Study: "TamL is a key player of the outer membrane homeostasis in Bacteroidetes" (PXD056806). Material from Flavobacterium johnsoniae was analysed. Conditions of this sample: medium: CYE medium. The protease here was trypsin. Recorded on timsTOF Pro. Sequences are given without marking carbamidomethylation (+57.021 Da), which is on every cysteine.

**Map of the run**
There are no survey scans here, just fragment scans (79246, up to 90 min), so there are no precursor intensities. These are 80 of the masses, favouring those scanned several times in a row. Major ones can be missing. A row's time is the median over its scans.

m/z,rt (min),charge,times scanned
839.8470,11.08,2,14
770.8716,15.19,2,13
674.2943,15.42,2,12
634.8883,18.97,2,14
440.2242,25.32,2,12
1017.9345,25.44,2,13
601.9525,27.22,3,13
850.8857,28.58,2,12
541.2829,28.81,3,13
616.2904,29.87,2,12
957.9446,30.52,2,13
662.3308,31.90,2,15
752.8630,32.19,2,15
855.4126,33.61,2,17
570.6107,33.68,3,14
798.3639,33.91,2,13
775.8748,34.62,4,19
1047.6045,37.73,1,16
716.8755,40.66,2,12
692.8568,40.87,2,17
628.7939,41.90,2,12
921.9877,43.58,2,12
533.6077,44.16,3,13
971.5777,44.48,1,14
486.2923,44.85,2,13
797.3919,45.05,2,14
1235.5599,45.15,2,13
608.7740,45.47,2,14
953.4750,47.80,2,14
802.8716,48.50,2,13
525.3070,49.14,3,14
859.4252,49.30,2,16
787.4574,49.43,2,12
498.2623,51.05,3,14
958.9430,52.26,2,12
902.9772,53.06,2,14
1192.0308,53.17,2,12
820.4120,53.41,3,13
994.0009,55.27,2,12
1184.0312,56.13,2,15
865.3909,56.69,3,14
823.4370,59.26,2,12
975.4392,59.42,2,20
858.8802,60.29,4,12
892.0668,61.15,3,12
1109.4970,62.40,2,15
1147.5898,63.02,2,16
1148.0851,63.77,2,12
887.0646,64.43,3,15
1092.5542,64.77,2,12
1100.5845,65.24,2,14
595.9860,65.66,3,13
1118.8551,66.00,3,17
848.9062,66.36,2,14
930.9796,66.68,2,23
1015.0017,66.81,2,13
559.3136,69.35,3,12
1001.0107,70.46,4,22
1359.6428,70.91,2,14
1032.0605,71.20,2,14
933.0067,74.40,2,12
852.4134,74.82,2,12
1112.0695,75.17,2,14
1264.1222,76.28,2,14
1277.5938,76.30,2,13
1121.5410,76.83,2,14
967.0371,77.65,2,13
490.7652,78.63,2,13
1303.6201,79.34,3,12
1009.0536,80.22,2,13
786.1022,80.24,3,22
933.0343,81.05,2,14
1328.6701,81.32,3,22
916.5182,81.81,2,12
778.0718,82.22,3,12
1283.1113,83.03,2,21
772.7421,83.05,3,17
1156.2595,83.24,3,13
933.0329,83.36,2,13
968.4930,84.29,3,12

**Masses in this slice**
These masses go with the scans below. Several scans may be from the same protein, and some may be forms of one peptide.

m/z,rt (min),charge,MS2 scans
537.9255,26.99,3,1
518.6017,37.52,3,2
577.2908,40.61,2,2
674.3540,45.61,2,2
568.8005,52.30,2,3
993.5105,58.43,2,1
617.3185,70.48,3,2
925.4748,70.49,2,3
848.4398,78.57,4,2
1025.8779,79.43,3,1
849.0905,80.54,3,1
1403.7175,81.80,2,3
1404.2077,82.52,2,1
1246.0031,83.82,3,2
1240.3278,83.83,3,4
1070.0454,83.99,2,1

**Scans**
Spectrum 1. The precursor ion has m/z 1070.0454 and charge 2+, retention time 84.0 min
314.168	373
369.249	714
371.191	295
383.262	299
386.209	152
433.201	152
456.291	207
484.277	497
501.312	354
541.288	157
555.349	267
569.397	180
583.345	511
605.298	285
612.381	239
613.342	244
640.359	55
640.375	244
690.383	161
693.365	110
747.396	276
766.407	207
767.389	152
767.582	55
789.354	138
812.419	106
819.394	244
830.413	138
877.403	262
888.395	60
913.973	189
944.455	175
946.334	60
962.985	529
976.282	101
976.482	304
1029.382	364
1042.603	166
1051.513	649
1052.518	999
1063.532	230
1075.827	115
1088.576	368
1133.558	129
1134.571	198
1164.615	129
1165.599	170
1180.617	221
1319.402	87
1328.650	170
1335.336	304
Peptide candidates:
  DVVGLVGGDYIPFNFLEER (0.99)
Fragment ions:
- 433.20: y3
- 693.37: y5
- 1051.51: y8
- 1164.62: y9
- 962.99: y17^2+
- 314.17: b3
- 371.19: b4
- 484.28: b5
- 583.35: b6
- 640.36: b7
- 812.42: b9
- 1088.58: b11
- 819.39: y14-H2O^2+
- 555.35: a6
- 369.25: internal-VVGL

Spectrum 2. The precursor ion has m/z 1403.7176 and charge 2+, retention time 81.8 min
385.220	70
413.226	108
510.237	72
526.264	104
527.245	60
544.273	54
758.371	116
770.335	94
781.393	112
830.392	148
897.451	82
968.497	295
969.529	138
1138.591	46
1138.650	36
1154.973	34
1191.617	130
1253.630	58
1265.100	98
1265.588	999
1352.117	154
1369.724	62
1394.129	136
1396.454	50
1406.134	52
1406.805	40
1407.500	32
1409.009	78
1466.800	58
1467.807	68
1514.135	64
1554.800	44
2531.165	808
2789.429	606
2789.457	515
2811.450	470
Peptide candidates:
  GTASLNGTQDPLWVLDGLPLEGNDVPK (0.60)
  anything else (0.40)
Fragment ions:
- 758.37: y7
- 968.50: y9
- 1138.59: y11
- 1253.63: y12
- 544.27: b6
- 830.39: b9
- 526.26: b6-H2O
- 527.25: b6-NH3

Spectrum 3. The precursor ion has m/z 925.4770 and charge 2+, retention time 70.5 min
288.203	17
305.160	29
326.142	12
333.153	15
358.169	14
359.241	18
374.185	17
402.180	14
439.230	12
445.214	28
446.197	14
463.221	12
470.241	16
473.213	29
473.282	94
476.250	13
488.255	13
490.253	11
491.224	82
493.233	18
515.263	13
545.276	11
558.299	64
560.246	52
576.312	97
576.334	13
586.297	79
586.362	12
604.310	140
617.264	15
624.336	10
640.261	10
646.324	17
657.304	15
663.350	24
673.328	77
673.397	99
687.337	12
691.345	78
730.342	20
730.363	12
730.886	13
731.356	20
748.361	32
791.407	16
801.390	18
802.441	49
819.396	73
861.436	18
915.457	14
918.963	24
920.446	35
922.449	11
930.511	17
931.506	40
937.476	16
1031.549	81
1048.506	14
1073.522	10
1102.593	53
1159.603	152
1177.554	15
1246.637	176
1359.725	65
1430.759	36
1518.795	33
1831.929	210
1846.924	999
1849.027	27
Peptide candidates:
  AGGFSALSGATQESINALR (0.99)
Fragment ions:
- 288.20: y2
- 359.24: y3
- 473.28: y4
- 586.36: y5
- 673.40: y6
- 802.44: y7
- 930.51: y8
- 1031.55: y9
- 1102.59: y10
- 1159.60: y11
- 1246.64: y12
- 1359.73: y13
- 1430.76: y14
- 861.44: y17^2+
- 333.15: b4
- 491.22: b6
- 604.31: b7
- 691.35: b8
- 748.36: b9
- 819.40: b10
- 920.45: b11
- 1048.51: b12
- 1177.55: b13
- 402.18: b5-H2O
- 473.21: b6-H2O
- 586.30: b7-H2O
- 673.33: b8-H2O
- 730.34: b9-H2O
- 801.39: b10-H2O
- 305.16: a4
- 576.31: a7
- 663.35: a8
- 791.41: a10
- 358.17: internal-GATQ

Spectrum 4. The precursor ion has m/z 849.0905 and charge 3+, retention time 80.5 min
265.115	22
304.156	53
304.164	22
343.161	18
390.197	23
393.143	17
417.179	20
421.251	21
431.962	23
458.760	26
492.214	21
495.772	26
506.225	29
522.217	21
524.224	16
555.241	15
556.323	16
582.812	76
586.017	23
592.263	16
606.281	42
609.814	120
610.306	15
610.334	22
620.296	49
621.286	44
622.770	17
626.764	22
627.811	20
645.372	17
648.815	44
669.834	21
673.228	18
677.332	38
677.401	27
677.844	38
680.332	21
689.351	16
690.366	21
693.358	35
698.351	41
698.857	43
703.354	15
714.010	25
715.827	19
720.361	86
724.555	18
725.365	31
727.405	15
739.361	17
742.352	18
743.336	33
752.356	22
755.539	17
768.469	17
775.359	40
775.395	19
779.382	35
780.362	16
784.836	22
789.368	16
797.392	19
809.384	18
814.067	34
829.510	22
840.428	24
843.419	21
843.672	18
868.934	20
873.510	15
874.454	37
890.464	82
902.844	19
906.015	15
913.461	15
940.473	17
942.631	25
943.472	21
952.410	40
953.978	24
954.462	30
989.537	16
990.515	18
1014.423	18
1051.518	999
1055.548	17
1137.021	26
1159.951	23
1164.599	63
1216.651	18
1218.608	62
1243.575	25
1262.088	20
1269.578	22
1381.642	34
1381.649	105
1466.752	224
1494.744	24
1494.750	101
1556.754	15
Against scan 1, this peptide measures about 406.17 Da heavier. The peaks in common include that scan's y5, y8 and y9. Shifted by that mass: scan 1's b5 to 890.46 (b8 here), b6 to 989.54 (b9 here), b9 to 1218.61 (b12 here), b11 to 1494.75 (b14 here).
Peptide candidates:
  YDKDVVGLVGGDYIPFNFLEER (0.99)
Fragment ions:
- 304.16: y2
- 693.36: y5
- 954.46: y7
- 1051.52: y8
- 1164.60: y9
- 582.81: y9^2+
- 1556.75: y13
- 913.46: y16^2+
- 522.22: b4
- 621.29: b5
- 720.36: b6
- 890.46: b8
- 989.54: b9
- 1218.61: b12
- 609.81: b12^2+
- 1381.65: b13
- 1494.75: b14
- 953.98: y17-H2O^2+
- 739.36: b14-NH3^2+
- 1466.75: a14
- 843.42: prec-NH3^3+
- 393.14: internal-GGDY

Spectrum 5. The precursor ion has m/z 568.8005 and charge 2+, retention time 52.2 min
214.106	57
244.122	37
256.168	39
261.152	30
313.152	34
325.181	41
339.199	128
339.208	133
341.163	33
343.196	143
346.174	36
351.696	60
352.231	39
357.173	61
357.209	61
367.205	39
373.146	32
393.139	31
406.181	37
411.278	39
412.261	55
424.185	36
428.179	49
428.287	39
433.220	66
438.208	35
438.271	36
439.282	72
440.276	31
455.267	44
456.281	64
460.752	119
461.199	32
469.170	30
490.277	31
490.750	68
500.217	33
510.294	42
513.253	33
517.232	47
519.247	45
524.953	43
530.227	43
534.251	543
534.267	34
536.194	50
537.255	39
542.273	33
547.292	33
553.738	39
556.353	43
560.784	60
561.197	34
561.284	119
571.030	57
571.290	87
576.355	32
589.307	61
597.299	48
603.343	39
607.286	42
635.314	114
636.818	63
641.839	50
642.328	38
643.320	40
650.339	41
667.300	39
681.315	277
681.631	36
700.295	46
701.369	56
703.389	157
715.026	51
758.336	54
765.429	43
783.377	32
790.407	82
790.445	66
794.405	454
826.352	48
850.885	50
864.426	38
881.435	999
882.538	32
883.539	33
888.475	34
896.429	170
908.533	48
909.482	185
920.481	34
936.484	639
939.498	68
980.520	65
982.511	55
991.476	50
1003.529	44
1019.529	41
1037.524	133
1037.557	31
Peptide candidates:
  VGVSLFGSENK (0.99)
Fragment ions:
- 261.15: y2
- 534.25: y5
- 681.32: y6
- 341.16: y6^2+
- 794.41: y7
- 881.44: y8
- 980.52: y9
- 490.75: y9^2+
- 1037.52: y10
- 256.17: b3
- 343.20: b4
- 456.28: b5
- 603.34: b6
- 517.23: y5-NH3
- 1019.53: y10-H2O
- 438.27: b5-H2O
- 428.29: a5

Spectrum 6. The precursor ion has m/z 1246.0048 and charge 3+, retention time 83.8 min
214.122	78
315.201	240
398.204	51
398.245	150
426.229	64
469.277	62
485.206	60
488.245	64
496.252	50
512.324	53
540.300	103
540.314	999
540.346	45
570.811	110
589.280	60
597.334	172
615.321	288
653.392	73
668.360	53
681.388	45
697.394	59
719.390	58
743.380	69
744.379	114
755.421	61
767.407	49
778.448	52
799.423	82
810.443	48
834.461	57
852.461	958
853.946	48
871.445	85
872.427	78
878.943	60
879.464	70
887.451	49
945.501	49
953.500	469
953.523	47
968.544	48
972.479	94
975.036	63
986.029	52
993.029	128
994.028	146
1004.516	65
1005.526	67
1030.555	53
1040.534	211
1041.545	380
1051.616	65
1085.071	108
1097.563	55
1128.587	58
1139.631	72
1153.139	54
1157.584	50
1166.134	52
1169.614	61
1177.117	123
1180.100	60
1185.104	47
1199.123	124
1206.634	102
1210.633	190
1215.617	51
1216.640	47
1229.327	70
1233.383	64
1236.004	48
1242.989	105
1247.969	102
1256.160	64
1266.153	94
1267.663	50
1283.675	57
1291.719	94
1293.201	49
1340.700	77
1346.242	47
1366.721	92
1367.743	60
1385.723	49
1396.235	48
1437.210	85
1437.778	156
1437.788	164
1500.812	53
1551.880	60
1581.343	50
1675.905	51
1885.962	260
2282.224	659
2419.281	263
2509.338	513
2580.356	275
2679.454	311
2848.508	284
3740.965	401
Peptide candidates:
  IDM[Oxidation]AAIQQTGVSSIDQLLVGQIAGVAVSTPSGAPGAPAK isolated at M+1 (0.80)
  anything else (0.20)
Fragment ions:
- 315.20: y3
- 540.31: y6
- 668.36: y8
- 852.46: y10
- 953.50: y11
- 1040.53: y12
- 1210.63: y14
- 1366.72: y16
- 1437.78: y17
- 719.39: y17^2+
- 2848.51: y31
- 1169.61: y37^3+
- 426.23: y5-NH3
- 834.46: y10-H2O
- 1291.72: y15-H2O
- 767.41: y18-NH3^2+
- 1041.55: y12 isotope

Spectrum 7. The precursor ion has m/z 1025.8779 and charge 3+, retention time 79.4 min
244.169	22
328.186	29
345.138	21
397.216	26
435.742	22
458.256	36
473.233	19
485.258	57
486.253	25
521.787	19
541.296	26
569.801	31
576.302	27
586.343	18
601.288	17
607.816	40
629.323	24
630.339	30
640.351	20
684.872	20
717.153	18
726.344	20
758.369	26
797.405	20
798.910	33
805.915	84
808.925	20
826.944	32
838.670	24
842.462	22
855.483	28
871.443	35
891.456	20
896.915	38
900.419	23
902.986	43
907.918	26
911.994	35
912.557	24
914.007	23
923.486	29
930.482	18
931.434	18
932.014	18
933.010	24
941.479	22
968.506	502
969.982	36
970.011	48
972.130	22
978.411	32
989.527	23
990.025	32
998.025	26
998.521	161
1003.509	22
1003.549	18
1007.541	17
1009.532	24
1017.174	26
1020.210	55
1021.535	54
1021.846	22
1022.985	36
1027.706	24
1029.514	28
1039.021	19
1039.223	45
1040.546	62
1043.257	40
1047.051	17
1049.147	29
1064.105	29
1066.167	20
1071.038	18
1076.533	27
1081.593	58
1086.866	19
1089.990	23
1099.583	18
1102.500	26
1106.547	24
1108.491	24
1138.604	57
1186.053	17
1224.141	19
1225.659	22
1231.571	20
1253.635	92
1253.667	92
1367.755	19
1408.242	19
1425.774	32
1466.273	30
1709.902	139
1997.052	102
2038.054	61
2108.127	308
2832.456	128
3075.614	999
Peptide candidates:
  IRGTASLNGTQDPLWVLDGLPLEGNDVPK (0.98)
Fragment ions:
- 244.17: y2
- 458.26: y4
- 629.32: y6
- 758.37: y7
- 871.44: y8
- 968.51: y9
- 1081.59: y10
- 541.30: y10^2+
- 1138.60: y11
- 569.80: y11^2+
- 1253.64: y12
- 435.74: b9^2+
- 1099.58: b11
- 607.82: b12^2+
- 805.92: b15^2+
- 1709.90: b16
- 911.99: b17^2+
- 998.03: b19^2+
- 2108.13: b20
- 1224.14: b23^2+
- 2832.46: b27
- 797.41: b15-NH3^2+
- 902.99: b17-H2O^2+
- 1408.24: b27-NH3^2+
- 1020.21: prec-NH3^3+
- 3075.61: prec
- 328.19: internal-VLD
- 345.14: internal-TQD

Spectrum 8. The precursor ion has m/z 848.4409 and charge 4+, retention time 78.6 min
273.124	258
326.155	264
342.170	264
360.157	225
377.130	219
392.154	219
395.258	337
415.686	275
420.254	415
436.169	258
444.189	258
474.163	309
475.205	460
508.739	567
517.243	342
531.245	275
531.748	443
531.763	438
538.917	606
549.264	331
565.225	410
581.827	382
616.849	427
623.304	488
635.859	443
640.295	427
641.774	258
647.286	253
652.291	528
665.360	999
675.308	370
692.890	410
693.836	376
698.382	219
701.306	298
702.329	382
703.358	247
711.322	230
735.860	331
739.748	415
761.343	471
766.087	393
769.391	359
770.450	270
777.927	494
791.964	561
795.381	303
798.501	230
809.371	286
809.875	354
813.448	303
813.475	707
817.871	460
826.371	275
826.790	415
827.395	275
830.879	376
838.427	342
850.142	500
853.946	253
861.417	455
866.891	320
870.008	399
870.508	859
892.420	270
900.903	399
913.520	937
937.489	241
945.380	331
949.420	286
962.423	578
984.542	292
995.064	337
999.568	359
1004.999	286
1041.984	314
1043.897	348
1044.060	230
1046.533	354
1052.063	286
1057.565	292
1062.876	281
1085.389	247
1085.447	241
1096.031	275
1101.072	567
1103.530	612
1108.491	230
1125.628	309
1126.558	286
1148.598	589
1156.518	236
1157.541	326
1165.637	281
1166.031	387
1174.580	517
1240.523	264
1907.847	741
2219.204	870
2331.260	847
Peptide candidates:
  NFDKDNIDVLNNYSIAGLNPDDIKDITILK (0.90)
Fragment ions:
- 635.86: y11^2+
- 692.89: y12^2+
- 777.93: y14^2+
- 813.45: y15^2+
- 870.01: y16^2+
- 913.52: y17^2+
- 995.06: y18^2+
- 1052.06: y19^2+
- 1165.64: y21^2+
- 1043.90: y28^3+
- 962.42: b8
- 531.25: b9^2+
- 1174.58: b10
- 415.69: b7-NH3^2+
- 945.38: b8-NH3
- 1157.54: b10-NH3
- 817.87: b14-H2O^2+

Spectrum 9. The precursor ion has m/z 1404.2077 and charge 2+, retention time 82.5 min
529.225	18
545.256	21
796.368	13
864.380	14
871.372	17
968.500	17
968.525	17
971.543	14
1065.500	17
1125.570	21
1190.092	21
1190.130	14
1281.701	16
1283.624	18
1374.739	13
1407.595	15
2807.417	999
Peptide candidates:
  GTASLN[Deamidated]GTQDPLWVLDGLPLEGNDVPK (0.55)
  anything else (0.45)
Fragment ions:
- 968.50: y9
- 545.26: b6
- 2807.42: prec

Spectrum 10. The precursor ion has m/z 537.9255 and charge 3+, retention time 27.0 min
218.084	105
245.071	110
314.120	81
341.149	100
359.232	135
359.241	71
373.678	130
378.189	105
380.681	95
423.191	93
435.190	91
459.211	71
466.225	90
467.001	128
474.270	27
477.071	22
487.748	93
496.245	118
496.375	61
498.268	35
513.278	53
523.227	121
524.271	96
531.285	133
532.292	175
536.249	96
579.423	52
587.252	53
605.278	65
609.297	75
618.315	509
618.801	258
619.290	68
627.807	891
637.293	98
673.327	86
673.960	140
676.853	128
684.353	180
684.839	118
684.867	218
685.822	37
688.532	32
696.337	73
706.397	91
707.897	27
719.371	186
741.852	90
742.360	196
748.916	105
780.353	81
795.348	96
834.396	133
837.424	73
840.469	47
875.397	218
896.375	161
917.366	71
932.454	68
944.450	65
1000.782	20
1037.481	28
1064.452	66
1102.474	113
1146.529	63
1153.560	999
Peptide candidates:
  EDLTYRDTSGDIAR (0.99)
Fragment ions:
- 359.24: y3
- 474.27: y4
- 531.29: y5
- 618.32: y6
- 719.37: y7
- 834.40: y8
- 1153.56: y10
- 627.81: y11^2+
- 684.35: y12^2+
- 741.85: y13^2+
- 459.21: b4
- 513.28: y5-H2O
- 618.80: y11-H2O^2+
- 619.29: y11-NH3^2+
- 380.68: b6-H2O^2+
- 875.40: b7-H2O
- 1064.45: b9-NH3
- 536.25: internal-TYRD

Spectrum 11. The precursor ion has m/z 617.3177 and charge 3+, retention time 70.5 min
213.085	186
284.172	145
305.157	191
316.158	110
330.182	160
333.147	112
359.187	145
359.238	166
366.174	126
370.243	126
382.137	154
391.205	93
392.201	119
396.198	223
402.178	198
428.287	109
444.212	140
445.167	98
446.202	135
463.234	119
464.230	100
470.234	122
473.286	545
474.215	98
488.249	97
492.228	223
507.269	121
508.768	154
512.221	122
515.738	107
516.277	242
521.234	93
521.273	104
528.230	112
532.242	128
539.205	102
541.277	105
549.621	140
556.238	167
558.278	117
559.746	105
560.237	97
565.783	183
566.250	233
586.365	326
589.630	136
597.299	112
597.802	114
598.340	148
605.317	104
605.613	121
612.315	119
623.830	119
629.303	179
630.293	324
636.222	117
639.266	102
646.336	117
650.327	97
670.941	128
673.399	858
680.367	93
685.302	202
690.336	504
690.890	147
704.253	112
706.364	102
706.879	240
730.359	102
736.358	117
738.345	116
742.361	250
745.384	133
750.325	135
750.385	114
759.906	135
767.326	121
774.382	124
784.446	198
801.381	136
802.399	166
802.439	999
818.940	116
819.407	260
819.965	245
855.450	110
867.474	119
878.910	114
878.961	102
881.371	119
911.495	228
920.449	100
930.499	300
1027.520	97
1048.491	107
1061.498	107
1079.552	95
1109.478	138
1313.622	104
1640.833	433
Same neutral mass as scan 3, in a different charge state and at about the same time. Shared peaks include that scan's b11, b12, y3, y4, y5, y6, y7 and y8.
Peptide candidates:
  AGGFSALSGATQESINALR (0.99)
Fragment ions:
- 359.24: y3
- 473.29: y4
- 586.37: y5
- 673.40: y6
- 802.44: y7
- 930.50: y8
- 516.28: y9^2+
- 623.83: y12^2+
- 680.37: y13^2+
- 819.41: b10
- 920.45: b11
- 1048.49: b12
- 784.45: y7-H2O
- 507.27: y9-H2O^2+
- 706.88: y14-H2O^2+
- 750.39: y15-H2O^2+
- 402.18: b5-H2O
- 730.36: b9-H2O
- 801.38: b10-H2O
- 444.21: internal-ESIN

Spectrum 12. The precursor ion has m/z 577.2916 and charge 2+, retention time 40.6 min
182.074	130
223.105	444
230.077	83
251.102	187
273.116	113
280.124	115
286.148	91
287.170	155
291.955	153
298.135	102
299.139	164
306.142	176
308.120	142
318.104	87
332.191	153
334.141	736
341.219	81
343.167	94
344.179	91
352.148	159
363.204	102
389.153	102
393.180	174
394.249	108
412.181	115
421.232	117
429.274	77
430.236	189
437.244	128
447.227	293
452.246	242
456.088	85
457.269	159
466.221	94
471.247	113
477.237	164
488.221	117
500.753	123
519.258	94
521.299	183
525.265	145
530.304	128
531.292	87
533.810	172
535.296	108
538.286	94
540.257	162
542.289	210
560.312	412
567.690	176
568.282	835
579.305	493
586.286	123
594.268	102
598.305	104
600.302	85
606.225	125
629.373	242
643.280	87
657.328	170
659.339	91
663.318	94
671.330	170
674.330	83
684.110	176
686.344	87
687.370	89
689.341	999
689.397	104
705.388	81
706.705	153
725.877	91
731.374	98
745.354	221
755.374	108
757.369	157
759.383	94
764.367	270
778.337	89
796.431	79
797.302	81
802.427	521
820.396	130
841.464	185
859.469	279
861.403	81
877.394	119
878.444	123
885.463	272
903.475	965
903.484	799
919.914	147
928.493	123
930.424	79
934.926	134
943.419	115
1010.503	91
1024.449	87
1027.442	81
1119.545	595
Peptide candidates:
  SYTLELDGQK (0.99)
Fragment ions:
- 332.19: y3
- 560.31: y5
- 689.34: y6
- 802.43: y7
- 903.48: y8
- 452.25: y8^2+
- 251.10: b2
- 352.15: b3
- 594.27: b5
- 542.29: y5-H2O
- 671.33: y6-H2O
- 885.46: y8-H2O
- 525.27: y9-NH3^2+
- 334.14: b3-H2O
- 861.40: b8-H2O
- 223.11: a2
- 568.28: prec-H2O^2+
- 344.18: internal-TLE

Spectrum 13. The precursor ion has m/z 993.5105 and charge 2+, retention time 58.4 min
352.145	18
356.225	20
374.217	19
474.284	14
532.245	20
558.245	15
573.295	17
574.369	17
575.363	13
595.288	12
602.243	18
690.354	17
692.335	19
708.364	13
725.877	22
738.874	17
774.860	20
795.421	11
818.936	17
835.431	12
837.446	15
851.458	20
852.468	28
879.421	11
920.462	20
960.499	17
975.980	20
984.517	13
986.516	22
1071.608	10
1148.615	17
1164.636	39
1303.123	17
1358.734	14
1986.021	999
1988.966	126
Peptide candidates:
  SYTLELDGQKNYTVNLK (0.90)
Fragment ions:
- 851.46: y7
- 1164.64: y10
- 352.15: b3
- 879.42: b8
- 920.46: b16^2+
- 984.52: prec-H2O^2+
- 1986.02: prec

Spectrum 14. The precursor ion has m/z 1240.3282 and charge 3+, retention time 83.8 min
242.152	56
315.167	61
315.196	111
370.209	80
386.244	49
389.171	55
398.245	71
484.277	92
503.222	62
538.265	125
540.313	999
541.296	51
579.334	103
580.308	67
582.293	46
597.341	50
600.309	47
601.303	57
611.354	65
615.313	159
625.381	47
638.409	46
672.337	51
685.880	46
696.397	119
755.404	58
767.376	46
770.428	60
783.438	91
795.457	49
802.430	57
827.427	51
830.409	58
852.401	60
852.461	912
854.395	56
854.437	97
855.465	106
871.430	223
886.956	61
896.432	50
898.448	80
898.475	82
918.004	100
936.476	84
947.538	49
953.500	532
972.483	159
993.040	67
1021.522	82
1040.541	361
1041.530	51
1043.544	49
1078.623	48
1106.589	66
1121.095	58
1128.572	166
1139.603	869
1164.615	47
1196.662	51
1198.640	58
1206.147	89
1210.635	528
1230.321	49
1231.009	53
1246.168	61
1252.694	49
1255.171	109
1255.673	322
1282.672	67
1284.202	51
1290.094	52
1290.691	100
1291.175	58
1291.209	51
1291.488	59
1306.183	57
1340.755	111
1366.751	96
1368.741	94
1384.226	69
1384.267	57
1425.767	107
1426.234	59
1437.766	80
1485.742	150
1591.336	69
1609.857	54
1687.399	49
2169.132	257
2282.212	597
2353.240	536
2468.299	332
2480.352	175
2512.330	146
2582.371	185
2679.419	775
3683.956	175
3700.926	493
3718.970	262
Peptide candidates:
  IDMAAIQQTGVSSIDQLLVGQIAGVAVSTPSGAPGAPAK (0.90)
Fragment ions:
- 386.24: y4
- 540.31: y6
- 611.35: y7
- 755.40: y9
- 852.46: y10
- 953.50: y11
- 1040.54: y12
- 1139.60: y13
- 1210.64: y14
- 1366.75: y16
- 1437.77: y17
- 918.00: y21^2+
- 1252.69: y27^2+
- 615.31: b6
- 871.43: b8
- 972.48: b9
- 1128.57: b11
- 2169.13: b21
- 2282.21: b22
- 2353.24: b23
- 2679.42: b27
- 936.48: y11-NH3
- 854.40: b8-NH3
- 3718.97: prec
- 242.15: internal-IQ
- 370.21: internal-IQQ

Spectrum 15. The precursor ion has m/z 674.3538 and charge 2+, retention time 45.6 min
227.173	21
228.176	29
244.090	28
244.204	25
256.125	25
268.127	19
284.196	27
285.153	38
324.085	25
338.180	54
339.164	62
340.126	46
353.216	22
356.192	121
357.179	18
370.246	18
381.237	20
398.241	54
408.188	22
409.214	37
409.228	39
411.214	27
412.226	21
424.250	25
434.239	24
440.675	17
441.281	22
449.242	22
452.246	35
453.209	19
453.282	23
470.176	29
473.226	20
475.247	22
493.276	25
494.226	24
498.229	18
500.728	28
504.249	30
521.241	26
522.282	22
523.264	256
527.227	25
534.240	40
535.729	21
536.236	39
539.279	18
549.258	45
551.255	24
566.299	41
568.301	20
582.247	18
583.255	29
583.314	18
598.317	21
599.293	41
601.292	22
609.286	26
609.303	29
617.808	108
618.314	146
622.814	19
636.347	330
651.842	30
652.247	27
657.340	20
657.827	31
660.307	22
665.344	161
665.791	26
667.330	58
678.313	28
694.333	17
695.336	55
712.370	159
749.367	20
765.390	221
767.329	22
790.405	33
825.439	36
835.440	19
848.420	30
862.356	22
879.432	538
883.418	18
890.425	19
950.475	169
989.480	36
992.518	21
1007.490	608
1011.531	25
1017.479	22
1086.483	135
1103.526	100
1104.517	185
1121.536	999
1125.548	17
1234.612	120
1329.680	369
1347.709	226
Peptide candidates:
  ILNGANELNAYR (0.99)
Fragment ions:
- 338.18: y2
- 409.21: y3
- 523.26: y4
- 636.35: y5
- 765.39: y6
- 879.43: y7
- 950.48: y8
- 1007.49: y9
- 504.25: y9^2+
- 1121.54: y10
- 1234.61: y11
- 617.81: y11^2+
- 227.17: b2
- 398.24: b4
- 583.31: b6
- 712.37: b7
- 825.44: b8
- 989.48: y9-H2O
- 1103.53: y10-H2O
- 1104.52: y10-NH3
- 609.30: y11-NH3^2+
- 452.25: b5-NH3
- 566.30: b6-NH3
- 695.34: b7-NH3
- 992.52: b10-H2O
- 370.25: a4
- 665.34: prec-H2O^2+
- 1347.71: prec
- 339.16: internal-NEL-H2O
- 356.19: internal-LNGA
- 357.18: internal-NEL
- 618.31: y11^2+ isotope

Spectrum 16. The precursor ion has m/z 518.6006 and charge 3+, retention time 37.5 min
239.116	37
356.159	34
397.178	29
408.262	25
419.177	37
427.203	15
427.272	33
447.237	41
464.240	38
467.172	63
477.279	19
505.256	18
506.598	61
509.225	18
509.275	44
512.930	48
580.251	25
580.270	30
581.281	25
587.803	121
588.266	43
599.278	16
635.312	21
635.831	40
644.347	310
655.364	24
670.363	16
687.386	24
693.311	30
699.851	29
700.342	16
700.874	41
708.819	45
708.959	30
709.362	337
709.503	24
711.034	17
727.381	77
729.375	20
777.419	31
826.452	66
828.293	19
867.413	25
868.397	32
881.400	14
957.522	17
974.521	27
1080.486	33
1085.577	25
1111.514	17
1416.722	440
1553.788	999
Peptide candidates:
  HEIEAMVGNELRR (0.99)
Fragment ions:
- 687.39: y5
- 974.52: y8
- 587.80: y10^2+
- 644.35: y11^2+
- 1416.72: y12
- 580.27: b5
- 356.16: b6^2+
- 867.41: b8
- 427.27: y3-NH3
- 670.36: y5-NH3
- 727.38: y6-NH3
- 826.45: y7-NH3
- 635.83: y11-NH3^2+
- 699.85: y12-H2O^2+
- 700.34: y12-NH3^2+
- 693.31: b6-H2O
- 239.12: a2
- 512.93: prec-NH3^3+
- 1553.79: prec

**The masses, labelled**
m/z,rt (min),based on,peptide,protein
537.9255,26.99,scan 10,EDLTYRDTSGDIAR,SusC-like TonB-dependent receptor (A5FAV4)
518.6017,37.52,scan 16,HEIEAMVGNELRR,SusC-like TonB-dependent receptor (A5FAV4)
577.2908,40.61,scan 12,SYTLELDGQK,SusC-like TonB-dependent receptor (A5FAV4)
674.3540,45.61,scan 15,ILNGANELNAYR,SusC-like TonB-dependent receptor (A5FAV4)
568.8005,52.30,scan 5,VGVSLFGSENK,SusC-like TonB-dependent receptor (A5FAV4)
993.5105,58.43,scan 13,SYTLELDGQKNYTVNLK,SusC-like TonB-dependent receptor (A5FAV4)
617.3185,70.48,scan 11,AGGFSALSGATQESINALR,SusC-like TonB-dependent receptor (A5FAV4)
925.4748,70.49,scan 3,AGGFSALSGATQESINALR,SusC-like TonB-dependent receptor (A5FAV4)
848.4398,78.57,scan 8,NFDKDNIDVLNNYSIAGLNPDDIKDITILK,SusC-like TonB-dependent receptor (A5FAV4)
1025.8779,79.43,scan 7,IRGTASLNGTQDPLWVLDGLPLEGNDVPK,SusC-like TonB-dependent receptor (A5FAV4)
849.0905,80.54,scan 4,YDKDVVGLVGGDYIPFNFLEER,SusC-like TonB-dependent receptor (A5FAV4)
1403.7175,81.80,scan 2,GTASLNGTQDPLWVLDGLPLEGNDVPK (uncertain),"SusC-like TonB-dependent receptor (A5FAV4), if the peptide is right"
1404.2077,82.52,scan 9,GTASLN[Deamidated]GTQDPLWVLDGLPLEGNDVPK (uncertain),"SusC-like TonB-dependent receptor (A5FAV4), if the peptide is right"
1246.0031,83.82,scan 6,IDM[Oxidation]AAIQQTGVSSIDQLLVGQIAGVAVSTPSGAPGAPAK isolated at M+1 (uncertain),"SusC-like TonB-dependent receptor (A5FAV4), if the peptide is right"
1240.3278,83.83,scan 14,IDMAAIQQTGVSSIDQLLVGQIAGVAVSTPSGAPGAPAK,SusC-like TonB-dependent receptor (A5FAV4)
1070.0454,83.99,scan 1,DVVGLVGGDYIPFNFLEER,SusC-like TonB-dependent receptor (A5FAV4)

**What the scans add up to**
- Scans 1, 3, 4, 5, 7, 8, 10, 11, 12, 13, 14, 15 and 16: 12 peptides of SusC-like TonB-dependent receptor (Fjoh_4671, A5FAV4). These scans cover residues 94-110, 139-177, 180-238, 305-349, 418-428, 464-485 and 587-599 of its 1111 residues. Scans 2, 6 and 9 may belong here too.